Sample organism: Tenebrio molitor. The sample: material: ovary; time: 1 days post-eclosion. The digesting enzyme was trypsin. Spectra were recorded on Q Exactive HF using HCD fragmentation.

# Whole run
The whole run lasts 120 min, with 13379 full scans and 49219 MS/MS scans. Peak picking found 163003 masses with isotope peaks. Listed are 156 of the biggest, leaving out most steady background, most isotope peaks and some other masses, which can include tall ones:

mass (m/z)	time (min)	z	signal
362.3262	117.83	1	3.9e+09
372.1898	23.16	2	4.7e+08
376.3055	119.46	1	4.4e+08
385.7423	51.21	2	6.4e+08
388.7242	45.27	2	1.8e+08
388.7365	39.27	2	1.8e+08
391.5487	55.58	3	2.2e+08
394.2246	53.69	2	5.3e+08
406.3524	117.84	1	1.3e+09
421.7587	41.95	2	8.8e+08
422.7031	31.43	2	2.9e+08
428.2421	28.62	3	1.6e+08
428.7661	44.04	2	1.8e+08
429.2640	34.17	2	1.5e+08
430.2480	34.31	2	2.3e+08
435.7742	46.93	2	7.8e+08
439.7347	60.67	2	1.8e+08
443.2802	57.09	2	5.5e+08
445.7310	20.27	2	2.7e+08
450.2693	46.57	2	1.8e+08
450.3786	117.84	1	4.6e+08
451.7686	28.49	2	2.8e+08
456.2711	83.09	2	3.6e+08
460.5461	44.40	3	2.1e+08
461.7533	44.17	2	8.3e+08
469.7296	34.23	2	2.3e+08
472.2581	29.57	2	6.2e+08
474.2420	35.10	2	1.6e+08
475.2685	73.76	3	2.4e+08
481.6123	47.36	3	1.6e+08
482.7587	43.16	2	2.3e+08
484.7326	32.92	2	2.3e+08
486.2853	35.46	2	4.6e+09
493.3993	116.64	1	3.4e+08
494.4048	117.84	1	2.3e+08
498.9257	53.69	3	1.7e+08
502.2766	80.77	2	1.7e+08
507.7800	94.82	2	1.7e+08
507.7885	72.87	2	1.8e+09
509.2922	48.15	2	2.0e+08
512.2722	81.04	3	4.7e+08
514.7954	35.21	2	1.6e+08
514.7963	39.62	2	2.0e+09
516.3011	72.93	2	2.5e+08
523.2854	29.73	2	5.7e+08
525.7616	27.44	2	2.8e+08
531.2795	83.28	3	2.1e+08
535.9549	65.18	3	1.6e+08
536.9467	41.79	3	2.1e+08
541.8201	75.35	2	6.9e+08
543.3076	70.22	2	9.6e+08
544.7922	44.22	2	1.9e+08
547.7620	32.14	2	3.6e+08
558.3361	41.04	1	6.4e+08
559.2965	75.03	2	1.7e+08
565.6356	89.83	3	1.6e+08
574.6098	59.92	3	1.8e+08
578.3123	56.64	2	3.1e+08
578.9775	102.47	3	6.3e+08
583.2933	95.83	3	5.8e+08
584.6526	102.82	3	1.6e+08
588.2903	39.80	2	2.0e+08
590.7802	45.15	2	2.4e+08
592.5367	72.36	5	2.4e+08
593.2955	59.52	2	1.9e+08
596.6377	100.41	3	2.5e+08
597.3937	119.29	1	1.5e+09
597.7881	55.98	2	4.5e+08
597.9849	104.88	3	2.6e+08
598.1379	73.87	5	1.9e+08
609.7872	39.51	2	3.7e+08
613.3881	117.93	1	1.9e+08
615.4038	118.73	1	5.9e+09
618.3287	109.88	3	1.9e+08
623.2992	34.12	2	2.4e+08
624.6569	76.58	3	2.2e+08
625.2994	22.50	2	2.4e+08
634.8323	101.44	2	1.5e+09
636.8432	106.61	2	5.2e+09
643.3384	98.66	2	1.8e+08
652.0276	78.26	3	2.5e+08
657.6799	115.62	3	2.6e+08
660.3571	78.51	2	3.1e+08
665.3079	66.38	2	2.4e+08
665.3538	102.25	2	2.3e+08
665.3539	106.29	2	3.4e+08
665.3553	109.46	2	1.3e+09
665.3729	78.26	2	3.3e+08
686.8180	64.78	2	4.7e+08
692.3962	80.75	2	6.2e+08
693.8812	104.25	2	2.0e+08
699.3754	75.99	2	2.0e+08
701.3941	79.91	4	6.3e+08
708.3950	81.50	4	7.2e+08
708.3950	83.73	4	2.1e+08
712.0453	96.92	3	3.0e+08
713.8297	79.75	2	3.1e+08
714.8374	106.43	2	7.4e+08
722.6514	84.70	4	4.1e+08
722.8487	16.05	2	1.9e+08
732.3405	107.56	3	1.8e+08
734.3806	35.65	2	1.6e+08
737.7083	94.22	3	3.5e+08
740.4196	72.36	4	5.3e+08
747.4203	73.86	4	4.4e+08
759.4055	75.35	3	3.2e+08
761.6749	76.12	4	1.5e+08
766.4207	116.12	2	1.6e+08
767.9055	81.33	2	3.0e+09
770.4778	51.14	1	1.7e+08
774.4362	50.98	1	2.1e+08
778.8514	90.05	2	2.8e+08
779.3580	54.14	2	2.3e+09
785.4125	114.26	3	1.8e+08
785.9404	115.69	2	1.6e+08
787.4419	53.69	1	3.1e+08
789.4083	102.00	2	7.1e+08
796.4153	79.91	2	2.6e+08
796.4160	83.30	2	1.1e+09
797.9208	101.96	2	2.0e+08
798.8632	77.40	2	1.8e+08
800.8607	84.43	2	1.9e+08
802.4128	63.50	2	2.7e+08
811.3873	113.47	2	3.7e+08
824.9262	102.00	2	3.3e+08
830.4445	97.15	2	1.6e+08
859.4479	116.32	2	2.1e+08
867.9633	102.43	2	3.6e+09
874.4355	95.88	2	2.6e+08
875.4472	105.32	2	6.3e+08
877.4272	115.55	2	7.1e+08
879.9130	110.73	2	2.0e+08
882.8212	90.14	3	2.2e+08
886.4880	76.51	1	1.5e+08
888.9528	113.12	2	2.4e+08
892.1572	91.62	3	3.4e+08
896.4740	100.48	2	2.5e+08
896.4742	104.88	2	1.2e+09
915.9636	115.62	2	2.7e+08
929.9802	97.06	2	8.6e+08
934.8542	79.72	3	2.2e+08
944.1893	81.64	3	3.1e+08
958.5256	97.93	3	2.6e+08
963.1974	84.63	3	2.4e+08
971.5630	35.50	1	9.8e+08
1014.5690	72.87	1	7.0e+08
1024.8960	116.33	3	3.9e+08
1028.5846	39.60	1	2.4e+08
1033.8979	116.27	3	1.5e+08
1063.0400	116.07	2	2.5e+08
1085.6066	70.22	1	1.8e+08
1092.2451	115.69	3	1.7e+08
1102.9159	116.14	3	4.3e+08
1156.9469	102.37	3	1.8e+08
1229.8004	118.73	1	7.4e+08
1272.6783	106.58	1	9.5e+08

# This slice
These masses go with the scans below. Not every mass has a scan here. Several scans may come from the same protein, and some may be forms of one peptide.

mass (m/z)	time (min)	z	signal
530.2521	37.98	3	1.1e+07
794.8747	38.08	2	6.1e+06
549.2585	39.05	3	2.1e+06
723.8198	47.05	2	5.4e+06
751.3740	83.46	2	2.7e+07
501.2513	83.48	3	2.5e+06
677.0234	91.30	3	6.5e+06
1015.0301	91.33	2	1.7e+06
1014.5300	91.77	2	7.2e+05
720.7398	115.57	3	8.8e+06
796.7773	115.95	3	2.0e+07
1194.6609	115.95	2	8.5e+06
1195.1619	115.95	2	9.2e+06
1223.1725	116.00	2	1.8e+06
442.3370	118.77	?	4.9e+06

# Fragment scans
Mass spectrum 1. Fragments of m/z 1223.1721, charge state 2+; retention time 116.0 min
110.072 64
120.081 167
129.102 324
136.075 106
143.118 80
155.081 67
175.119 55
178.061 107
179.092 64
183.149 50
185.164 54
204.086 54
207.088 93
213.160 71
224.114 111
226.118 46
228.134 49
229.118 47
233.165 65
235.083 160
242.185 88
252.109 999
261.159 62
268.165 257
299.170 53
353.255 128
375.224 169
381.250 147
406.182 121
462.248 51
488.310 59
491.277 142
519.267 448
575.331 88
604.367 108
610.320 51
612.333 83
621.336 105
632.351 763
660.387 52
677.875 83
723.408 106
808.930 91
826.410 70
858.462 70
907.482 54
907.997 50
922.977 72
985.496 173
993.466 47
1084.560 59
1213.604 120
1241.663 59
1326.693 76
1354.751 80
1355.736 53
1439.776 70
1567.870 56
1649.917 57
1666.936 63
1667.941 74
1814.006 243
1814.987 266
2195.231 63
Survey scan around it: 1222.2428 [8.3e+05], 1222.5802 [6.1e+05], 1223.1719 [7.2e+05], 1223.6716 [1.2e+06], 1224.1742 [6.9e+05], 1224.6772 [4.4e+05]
Possible peptides:
1. GH(+57.02)PGIIPPNSTLIFDVELLKVE, 45%
2. (+57.02)-GHPGIIPPNSTLIFDVELLKVE, 25%
From: peptidylprolyl isomerase (GEV33_013567, A0A8J6H6X2), if the peptide is right
Explained peaks (best match): 252.109 = b(2), 632.351 = b(6), 519.267 = b(5), 268.165 = internal PGI, 1814.006 = y(16), 375.224 = y(3), 120.081 = F immonium, 381.250 = internal PGII, 406.182 = b(4), 224.114 = a(2), 621.336 = b(12)++, 808.930 = b(15)++, 242.185 = internal LK, 677.875 = b(13)++, 612.333 = b(12)-H2O++, 1354.751 = b(13), 922.977 = b(17)++, 858.462 = b(16)++, 155.081 = internal PG, 233.165 = internal IF-CO, 110.072 = H immonium, 261.159 = internal IF, 488.310 = y(4), 1241.663 = b(12), 462.248 = internal H(+57.02)PGI, 610.320 = internal PPNSTL, 229.118 = y(2)-H2O

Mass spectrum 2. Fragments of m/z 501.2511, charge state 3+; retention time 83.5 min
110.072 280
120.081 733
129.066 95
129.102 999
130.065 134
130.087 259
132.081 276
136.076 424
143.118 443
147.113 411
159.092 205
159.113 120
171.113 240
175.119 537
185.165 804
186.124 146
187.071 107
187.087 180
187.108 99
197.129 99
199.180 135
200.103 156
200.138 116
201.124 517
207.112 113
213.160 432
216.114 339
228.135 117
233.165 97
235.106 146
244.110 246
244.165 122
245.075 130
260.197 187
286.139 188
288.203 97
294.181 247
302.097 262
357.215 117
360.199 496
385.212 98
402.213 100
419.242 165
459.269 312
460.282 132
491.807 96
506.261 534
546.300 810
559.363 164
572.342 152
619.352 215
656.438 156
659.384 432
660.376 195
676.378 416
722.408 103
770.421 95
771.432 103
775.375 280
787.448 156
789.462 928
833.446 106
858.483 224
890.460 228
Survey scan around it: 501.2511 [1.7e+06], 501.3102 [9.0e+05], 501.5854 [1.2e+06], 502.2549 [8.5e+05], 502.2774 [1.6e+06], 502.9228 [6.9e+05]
Possible peptides:
1. GWDEGVAQLSVGQR, 99%
From: peptidylprolyl isomerase (GEV33_013567, A0A8J6H6X2)
Explained peaks: 546.300 = y(5), 175.119 = y(1), 360.199 = y(3), 659.384 = y(6), 216.114 = a(2), 459.269 = y(4), 302.097 = internal DEG, 244.110 = b(2), 858.483 = y(8), 159.092 = W immonium, 286.139 = internal EGV, 787.448 = y(7), 228.135 = internal GVA, 357.215 = internal LSVG, 770.421 = y(7)-NH3

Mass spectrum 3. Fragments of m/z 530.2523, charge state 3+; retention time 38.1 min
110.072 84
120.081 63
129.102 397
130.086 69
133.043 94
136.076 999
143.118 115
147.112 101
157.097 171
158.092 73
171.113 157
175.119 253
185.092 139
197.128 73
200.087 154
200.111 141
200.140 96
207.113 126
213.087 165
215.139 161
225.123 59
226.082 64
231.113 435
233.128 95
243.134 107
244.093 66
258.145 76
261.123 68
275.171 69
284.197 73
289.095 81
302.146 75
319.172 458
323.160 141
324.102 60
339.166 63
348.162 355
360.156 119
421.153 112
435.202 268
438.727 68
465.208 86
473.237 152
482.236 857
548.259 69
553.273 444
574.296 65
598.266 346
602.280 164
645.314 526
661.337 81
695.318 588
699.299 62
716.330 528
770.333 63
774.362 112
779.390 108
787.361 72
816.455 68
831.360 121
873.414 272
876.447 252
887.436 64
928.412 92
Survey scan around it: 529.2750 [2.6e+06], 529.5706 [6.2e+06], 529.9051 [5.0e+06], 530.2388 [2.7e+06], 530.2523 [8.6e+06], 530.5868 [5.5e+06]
Possible peptides:
1. AKLTC(+57.02)SPDYAYGSR, 99%
From: peptidylprolyl isomerase (GEV33_013567, A0A8J6H6X2)
Explained peaks: 136.076 = Y immonium, 482.236 = y(4), 695.318 = y(12)++, 716.330 = y(6), 319.172 = y(3), 553.273 = y(5), 873.414 = b(8), 175.119 = y(1), 157.097 = internal SP-CO, 213.087 = internal PD, 215.139 = internal LT, 185.092 = internal SP, 831.360 = y(7), 200.140 = b(2), 133.043 = C(cam) immonium, 928.412 = y(8), 465.208 = y(4)-NH3, 661.337 = b(6), 302.146 = y(3)-NH3, 158.092 = y(1)-NH3, 197.128 = internal LT-H2O, 574.296 = b(5), 699.299 = y(6)-NH3
Likely also present: VAIEPGVGC(+57.02)R, charge 2, m/z 529.28; its peaks: 171.113 = b(2), 284.197 = b(3), 548.259 = y(5), 645.314 = y(6), 887.436 = y(8)

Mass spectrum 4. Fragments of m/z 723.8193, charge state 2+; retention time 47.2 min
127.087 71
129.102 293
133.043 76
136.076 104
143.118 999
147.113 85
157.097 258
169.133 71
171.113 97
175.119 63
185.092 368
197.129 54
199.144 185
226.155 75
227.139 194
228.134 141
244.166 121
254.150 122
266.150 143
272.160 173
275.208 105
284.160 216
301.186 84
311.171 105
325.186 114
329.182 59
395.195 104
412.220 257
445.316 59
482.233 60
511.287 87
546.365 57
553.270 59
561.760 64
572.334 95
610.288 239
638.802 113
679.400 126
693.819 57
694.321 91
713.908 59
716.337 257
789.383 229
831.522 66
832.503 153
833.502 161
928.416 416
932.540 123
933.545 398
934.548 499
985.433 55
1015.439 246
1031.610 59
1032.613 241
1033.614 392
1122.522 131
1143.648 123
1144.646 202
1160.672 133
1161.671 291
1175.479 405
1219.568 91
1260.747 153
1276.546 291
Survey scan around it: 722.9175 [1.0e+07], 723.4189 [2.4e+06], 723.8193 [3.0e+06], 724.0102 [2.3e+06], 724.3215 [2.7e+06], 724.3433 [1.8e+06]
Possible peptides: not identified

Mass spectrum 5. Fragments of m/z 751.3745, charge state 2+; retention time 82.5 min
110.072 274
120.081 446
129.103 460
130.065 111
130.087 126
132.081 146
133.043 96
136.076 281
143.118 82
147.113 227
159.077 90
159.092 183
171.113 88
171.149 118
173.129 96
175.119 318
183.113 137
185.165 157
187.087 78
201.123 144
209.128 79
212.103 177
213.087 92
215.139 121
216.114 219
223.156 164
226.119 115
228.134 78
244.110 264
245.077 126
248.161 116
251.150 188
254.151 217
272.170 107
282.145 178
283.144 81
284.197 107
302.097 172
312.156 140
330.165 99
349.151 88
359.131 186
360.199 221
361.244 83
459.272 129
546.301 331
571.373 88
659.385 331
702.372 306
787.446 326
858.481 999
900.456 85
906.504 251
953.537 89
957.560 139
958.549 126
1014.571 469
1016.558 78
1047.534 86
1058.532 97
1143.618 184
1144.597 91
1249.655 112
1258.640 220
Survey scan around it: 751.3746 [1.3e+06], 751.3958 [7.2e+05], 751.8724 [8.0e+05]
Same neutral mass as scan 2, at another charge. Recurring here: scan 2's b(2), y(1), y(3), y(4), y(5), y(6), y(7) and y(8).
Possible peptides:
1. GWDEGVAQLSVGQR, 99%
From: peptidylprolyl isomerase (GEV33_013567, A0A8J6H6X2)
Explained peaks: 858.481 = y(8), 1014.571 = y(10), 546.301 = y(5), 659.385 = y(6), 787.446 = y(7), 175.119 = y(1), 244.110 = b(2), 360.199 = y(3), 1258.640 = y(12), 216.114 = a(2), 359.131 = b(3), 1143.618 = y(11), 159.092 = W immonium, 302.097 = internal DEG, 957.560 = y(9), 459.272 = y(4), 228.134 = internal GVA

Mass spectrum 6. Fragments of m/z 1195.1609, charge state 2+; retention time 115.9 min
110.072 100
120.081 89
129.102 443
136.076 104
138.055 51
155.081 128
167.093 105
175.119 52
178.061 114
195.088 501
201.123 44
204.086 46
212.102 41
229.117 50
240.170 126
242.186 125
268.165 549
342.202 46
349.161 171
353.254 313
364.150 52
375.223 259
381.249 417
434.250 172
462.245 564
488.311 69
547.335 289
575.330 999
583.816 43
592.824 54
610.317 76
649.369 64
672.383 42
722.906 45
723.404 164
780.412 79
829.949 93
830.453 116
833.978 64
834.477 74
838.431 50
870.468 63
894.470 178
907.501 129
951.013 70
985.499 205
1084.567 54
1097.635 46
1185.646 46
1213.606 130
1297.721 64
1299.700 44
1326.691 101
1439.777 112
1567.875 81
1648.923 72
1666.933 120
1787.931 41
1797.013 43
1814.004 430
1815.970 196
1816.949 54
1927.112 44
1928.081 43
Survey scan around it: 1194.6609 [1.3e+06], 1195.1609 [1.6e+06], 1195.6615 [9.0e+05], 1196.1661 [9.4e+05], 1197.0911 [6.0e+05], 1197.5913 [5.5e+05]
Possible peptides:
1. GHPGIIPPNSTLIFDVELLKVE isolated at M+1, 99%
From: peptidylprolyl isomerase (GEV33_013567, A0A8J6H6X2)
Explained peaks: 575.330 = b(6), 462.245 = b(5), 268.165 = internal PGI, 195.088 = b(2), 1814.004 = y(16), 381.249 = internal PGII, 547.335 = a(6), 375.223 = y(3), 894.470 = b(17)++, 434.250 = a(5), 349.161 = b(4), 723.404 = b(14)++ 13C, 907.501 = y(16)++, 155.081 = internal PG, 242.186 = internal LK, 830.453 = b(16)++ 13C, 167.093 = a(2), 110.072 = H immonium, 829.949 = b(16)++, 120.081 = F immonium, 780.412 = b(15)++, 610.317 = internal PPNSTL, 951.013 = b(18)++, 488.311 = y(4), 649.369 = b(13)++, 1297.721 = b(13), 592.824 = b(12)++, 229.117 = y(2)-H2O, 342.202 = internal VEL, 1185.646 = precursor-H2O++, 722.906 = b(14)++, 583.816 = b(12)-H2O++, 672.383 = b(7), 1787.931 = b(17), 212.102 = internal PN

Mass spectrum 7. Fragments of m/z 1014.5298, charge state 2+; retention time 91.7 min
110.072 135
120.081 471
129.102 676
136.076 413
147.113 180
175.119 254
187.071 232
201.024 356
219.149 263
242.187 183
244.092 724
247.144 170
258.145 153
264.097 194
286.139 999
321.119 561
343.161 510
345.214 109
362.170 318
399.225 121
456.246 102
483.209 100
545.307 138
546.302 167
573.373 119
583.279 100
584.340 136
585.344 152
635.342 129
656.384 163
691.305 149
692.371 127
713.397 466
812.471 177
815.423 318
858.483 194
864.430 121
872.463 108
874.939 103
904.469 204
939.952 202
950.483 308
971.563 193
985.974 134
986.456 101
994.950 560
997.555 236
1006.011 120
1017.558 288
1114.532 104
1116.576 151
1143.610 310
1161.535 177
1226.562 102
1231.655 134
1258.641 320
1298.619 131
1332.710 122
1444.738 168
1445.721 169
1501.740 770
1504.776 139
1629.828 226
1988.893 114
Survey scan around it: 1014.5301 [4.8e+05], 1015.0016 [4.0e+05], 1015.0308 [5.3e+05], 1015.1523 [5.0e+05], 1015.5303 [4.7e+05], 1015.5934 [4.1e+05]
Compared with scan 5, this peptide measures about 526.31 Da heavier. Recurring here: scan 5's y(1), y(5), y(8), y(11) and y(12).
Possible peptides:
1. GEVIKGWDEGVAQLSVGQR, 99%
From: peptidylprolyl isomerase (GEV33_013567, A0A8J6H6X2)
Explained peaks: 286.139 = b(3), 1501.740 = y(14), 1258.641 = y(12), 815.423 = y(15)++, 1143.610 = y(11), 175.119 = y(1), 997.555 = y(10)-NH3, 187.071 = b(2), 1629.828 = y(15), 858.483 = y(8), 546.302 = y(5), 258.145 = a(3), 584.340 = b(6), 399.225 = b(4), 1006.011 = precursor-NH3++

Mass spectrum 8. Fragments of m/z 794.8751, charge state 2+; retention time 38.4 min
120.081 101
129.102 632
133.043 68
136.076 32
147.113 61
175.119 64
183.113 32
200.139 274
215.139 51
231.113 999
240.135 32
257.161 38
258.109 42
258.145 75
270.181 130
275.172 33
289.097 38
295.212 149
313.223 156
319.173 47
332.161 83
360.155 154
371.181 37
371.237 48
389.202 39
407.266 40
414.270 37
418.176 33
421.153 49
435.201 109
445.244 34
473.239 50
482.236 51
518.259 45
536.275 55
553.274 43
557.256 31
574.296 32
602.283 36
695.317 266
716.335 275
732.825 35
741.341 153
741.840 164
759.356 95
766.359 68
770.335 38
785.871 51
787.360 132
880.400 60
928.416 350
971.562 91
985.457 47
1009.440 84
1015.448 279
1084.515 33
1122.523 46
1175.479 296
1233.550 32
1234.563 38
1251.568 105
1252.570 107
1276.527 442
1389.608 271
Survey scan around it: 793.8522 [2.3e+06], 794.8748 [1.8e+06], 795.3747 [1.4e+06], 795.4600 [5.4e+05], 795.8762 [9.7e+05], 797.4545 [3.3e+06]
Same neutral mass as scan 3, at another charge and at about the same time. Shared peaks include scan 3's b(2), b(5), y(1), y(3), y(4), y(5), y(6) and y(8).
Possible peptides:
1. AKLTC(+57.02)SPDYAYGSR, 99%
From: peptidylprolyl isomerase (GEV33_013567, A0A8J6H6X2)
Explained peaks: 1276.527 = y(11), 928.416 = y(8), 1175.479 = y(10), 1015.448 = y(9), 716.335 = y(6), 200.139 = b(2), 1389.608 = y(12), 313.223 = b(3), 295.212 = b(3)-H2O, 1252.570 = b(11)-H2O, 759.356 = y(13)++, 133.043 = C(cam) immonium, 175.119 = y(1), 482.236 = y(4), 785.871 = precursor-H2O++, 215.139 = internal LT, 319.173 = y(3), 553.274 = y(5), 371.181 = b(7)-NH3++, 414.270 = b(4), 136.076 = Y immonium, 183.113 = b(2)-NH3, 574.296 = b(5)

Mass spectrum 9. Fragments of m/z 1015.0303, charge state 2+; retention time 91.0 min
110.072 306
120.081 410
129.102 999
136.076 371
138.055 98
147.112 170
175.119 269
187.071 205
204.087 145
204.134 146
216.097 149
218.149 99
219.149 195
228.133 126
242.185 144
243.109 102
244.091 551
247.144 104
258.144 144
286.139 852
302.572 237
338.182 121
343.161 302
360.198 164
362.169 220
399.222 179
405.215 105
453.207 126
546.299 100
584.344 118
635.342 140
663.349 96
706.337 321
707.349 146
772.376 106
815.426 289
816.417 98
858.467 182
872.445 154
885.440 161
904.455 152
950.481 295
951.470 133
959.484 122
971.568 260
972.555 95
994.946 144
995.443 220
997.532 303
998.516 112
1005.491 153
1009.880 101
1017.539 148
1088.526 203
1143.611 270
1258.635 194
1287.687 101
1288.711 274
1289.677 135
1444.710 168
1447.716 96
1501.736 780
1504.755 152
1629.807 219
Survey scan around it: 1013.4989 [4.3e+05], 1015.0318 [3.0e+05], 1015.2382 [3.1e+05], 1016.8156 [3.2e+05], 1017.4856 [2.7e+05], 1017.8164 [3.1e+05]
Possible peptides:
1. GEVIKGWDEGVAQLSVGQR isolated at M+1, 99%
From: peptidylprolyl isomerase (GEV33_013567, A0A8J6H6X2)
Explained peaks: 286.139 = b(3), 1501.736 = y(14), 997.532 = y(10)-NH3, 815.426 = y(15)++, 1143.611 = y(11), 175.119 = y(1), 1629.807 = y(15), 187.071 = b(2), 1258.635 = y(12), 858.467 = y(8), 399.222 = b(4), 1444.710 = y(13), 360.198 = y(3), 885.440 = b(8), 258.144 = a(3), 228.133 = internal GVA, 584.344 = b(6), 546.299 = y(5)

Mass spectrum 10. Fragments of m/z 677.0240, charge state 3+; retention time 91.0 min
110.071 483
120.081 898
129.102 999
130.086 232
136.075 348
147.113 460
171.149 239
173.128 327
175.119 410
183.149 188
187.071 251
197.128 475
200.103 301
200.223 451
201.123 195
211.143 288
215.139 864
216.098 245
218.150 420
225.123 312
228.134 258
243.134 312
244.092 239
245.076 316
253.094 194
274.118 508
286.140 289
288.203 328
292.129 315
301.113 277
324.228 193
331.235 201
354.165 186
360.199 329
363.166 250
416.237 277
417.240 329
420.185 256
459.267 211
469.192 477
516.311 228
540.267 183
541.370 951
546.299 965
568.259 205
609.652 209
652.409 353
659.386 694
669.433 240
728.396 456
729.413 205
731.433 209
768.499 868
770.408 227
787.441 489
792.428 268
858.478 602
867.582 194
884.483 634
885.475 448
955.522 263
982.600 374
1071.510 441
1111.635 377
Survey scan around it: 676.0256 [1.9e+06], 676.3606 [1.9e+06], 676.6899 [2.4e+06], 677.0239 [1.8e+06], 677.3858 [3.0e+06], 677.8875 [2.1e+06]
Possible peptides:
1. GEVIKGWDEGVAQLSVGQR isolated at M+1, 99%
From: peptidylprolyl isomerase (GEV33_013567, A0A8J6H6X2)
Explained peaks: 546.299 = y(5), 659.386 = y(6), 858.478 = y(8), 787.441 = y(7), 1071.510 = b(10), 175.119 = y(1), 360.199 = y(3), 286.140 = b(3), 228.134 = internal GVA, 187.071 = b(2), 459.267 = y(4)

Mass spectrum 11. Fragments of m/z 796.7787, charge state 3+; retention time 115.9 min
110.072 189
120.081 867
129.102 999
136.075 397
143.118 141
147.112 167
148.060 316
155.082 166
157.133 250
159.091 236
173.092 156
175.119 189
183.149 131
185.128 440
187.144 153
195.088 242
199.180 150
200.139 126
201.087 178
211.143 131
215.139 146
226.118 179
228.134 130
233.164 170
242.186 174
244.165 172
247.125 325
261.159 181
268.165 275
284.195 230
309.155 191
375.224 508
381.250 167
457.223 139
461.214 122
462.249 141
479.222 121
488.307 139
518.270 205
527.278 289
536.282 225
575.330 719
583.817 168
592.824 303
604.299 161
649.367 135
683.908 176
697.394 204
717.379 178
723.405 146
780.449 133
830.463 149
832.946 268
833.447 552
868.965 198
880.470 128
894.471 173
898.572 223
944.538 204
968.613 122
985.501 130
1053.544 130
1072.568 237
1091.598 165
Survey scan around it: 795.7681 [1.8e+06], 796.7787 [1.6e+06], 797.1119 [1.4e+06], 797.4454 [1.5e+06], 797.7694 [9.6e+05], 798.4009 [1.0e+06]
Possible peptides:
1. GHPGIIPPNSTLIFDVELLKVE, 99%
From: peptidylprolyl isomerase (GEV33_013567, A0A8J6H6X2)
Explained peaks: 120.081 = F immonium, 575.330 = b(6), 375.224 = y(3), 148.060 = y(1), 592.824 = b(12)++, 527.278 = b(11)-H2O++, 268.165 = internal PGI, 195.088 = b(2), 284.195 = internal GII, 536.282 = b(11)++, 944.538 = y(8), 309.155 = internal PPN, 110.072 = H immonium, 894.471 = b(17)++, 583.817 = b(12)-H2O++, 381.250 = internal PGII, 1091.598 = y(9), 462.249 = b(5), 488.307 = y(4), 649.367 = b(13)++, 1053.544 = b(11)-H2O

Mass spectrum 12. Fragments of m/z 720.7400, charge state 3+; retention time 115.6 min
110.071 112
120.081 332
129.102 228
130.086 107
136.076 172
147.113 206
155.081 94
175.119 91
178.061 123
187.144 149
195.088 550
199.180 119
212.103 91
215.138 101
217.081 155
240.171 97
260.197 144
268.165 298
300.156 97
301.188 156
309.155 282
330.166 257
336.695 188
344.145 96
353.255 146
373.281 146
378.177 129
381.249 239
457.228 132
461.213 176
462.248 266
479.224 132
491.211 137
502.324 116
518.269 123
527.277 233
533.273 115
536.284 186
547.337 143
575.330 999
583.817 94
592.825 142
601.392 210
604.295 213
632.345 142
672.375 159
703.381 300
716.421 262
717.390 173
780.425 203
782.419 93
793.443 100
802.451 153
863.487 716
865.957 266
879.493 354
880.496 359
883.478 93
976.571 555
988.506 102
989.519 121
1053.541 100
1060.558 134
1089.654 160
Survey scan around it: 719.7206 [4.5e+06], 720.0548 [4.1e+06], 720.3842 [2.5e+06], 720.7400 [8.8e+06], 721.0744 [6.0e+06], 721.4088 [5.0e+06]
Compared with scan 11, this peptide measures about 228.12 Da lighter. The peaks in common include that scan's b(2), b(5), b(6), b(11)++ and b(12)++. Moved by the same mass: scan 11's y(3) to 147.113 (y(1) here), y(4) to 260.197 (y(2) here), y(8) to 716.421 (y(6) here), y(9) to 863.487 (y(7) here).
Possible peptides:
1. GHPGIIPPNSTLIFDVELLK, 99%
From: peptidylprolyl isomerase (GEV33_013567, A0A8J6H6X2)
Explained peaks: 575.330 = b(6), 863.487 = y(7), 976.571 = y(8), 195.088 = b(2), 120.081 = F immonium, 268.165 = internal PGI, 309.155 = internal PPN, 462.248 = b(5), 716.421 = y(6), 381.249 = internal PGII, 527.277 = b(11)-H2O++, 129.102 = y(1)-H2O, 601.392 = y(5), 147.113 = y(1), 336.695 = b(7)++, 536.284 = b(11)++, 1089.654 = y(9), 187.144 = y(3)++, 373.281 = y(3), 260.197 = y(2), 547.337 = a(6), 592.825 = b(12)++, 491.211 = internal FDVE, 457.228 = internal DVEL, 502.324 = y(4), 110.071 = H immonium, 130.086 = y(1)-NH3, 215.138 = internal TL, 793.443 = y(14)++, 1053.541 = b(11)-H2O, 344.145 = internal DVE, 583.817 = b(12)-H2O++, 155.081 = internal PG, 883.478 = b(9), 212.103 = internal PN

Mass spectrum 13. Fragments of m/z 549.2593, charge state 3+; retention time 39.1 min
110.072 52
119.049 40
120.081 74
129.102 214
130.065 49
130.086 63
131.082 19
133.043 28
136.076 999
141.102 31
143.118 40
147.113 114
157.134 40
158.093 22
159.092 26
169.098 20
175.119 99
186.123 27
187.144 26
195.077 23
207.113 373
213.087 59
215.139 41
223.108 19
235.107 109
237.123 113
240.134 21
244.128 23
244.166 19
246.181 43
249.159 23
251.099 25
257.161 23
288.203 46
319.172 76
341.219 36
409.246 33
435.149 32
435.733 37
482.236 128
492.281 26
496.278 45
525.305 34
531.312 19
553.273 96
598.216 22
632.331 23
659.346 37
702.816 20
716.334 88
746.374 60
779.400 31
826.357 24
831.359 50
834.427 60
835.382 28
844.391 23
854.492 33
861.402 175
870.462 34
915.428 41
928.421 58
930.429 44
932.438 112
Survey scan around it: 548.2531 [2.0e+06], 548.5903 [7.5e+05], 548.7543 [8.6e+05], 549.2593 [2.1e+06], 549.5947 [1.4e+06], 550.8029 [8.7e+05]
Against scan 8, this peptide measures about 57.02 Da heavier. Recurring here: that scan's y(1), y(3), y(4), y(5), y(6) and y(8). Moved by the same mass: scan 8's b(2) to 257.161.
Possible peptides:
1. (+57.02)-AKLTC(+57.02)SPDYAYGSR, 70%
From: peptidylprolyl isomerase (GEV33_013567, A0A8J6H6X2), if the peptide is right
Explained peaks: 136.076 = Y immonium, 482.236 = y(4), 175.119 = y(1), 553.273 = y(5), 716.334 = y(6), 319.172 = y(3), 120.081 = b(2)-H2O++, 928.421 = y(8), 831.359 = y(7), 930.429 = b(8), 133.043 = C(cam) immonium, 257.161 = b(2), 158.093 = y(1)-NH3, 240.134 = b(2)-NH3

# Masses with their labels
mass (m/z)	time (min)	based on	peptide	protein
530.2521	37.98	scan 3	AKLTC(+57.02)SPDYAYGSR	peptidylprolyl isomerase (A0A8J6H6X2)
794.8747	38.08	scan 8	AKLTC(+57.02)SPDYAYGSR	peptidylprolyl isomerase (A0A8J6H6X2)
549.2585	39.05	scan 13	(+57.02)-AKLTC(+57.02)SPDYAYGSR (uncertain)	peptidylprolyl isomerase (A0A8J6H6X2), if the peptide is right
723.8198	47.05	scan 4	unknown	-
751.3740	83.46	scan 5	GWDEGVAQLSVGQR	peptidylprolyl isomerase (A0A8J6H6X2)
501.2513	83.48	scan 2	GWDEGVAQLSVGQR	peptidylprolyl isomerase (A0A8J6H6X2)
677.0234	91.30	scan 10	GEVIKGWDEGVAQLSVGQR isolated at M+1	peptidylprolyl isomerase (A0A8J6H6X2)
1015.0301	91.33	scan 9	GEVIKGWDEGVAQLSVGQR isolated at M+1	peptidylprolyl isomerase (A0A8J6H6X2)
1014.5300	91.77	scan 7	GEVIKGWDEGVAQLSVGQR	peptidylprolyl isomerase (A0A8J6H6X2)
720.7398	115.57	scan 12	GHPGIIPPNSTLIFDVELLK	peptidylprolyl isomerase (A0A8J6H6X2)
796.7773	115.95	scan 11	GHPGIIPPNSTLIFDVELLKVE	peptidylprolyl isomerase (A0A8J6H6X2)
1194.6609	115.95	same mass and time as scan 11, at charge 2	GHPGIIPPNSTLIFDVELLKVE	peptidylprolyl isomerase (A0A8J6H6X2)
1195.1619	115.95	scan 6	GHPGIIPPNSTLIFDVELLKVE isolated at M+1	peptidylprolyl isomerase (A0A8J6H6X2)
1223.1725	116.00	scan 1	GH(+57.02)PGIIPPNSTLIFDVELLKVE (only a guess)	peptidylprolyl isomerase (A0A8J6H6X2), if the peptide is right
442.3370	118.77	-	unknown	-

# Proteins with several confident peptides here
- Scans 2, 3, 5, 6, 7, 8, 9, 10, 11 and 12: 5 peptides of peptidylprolyl isomerase (GEV33_013567, A0A8J6H6X2). These scans cover residues 54-108 of its 108 residues. Scans 1 and 13 may belong here too.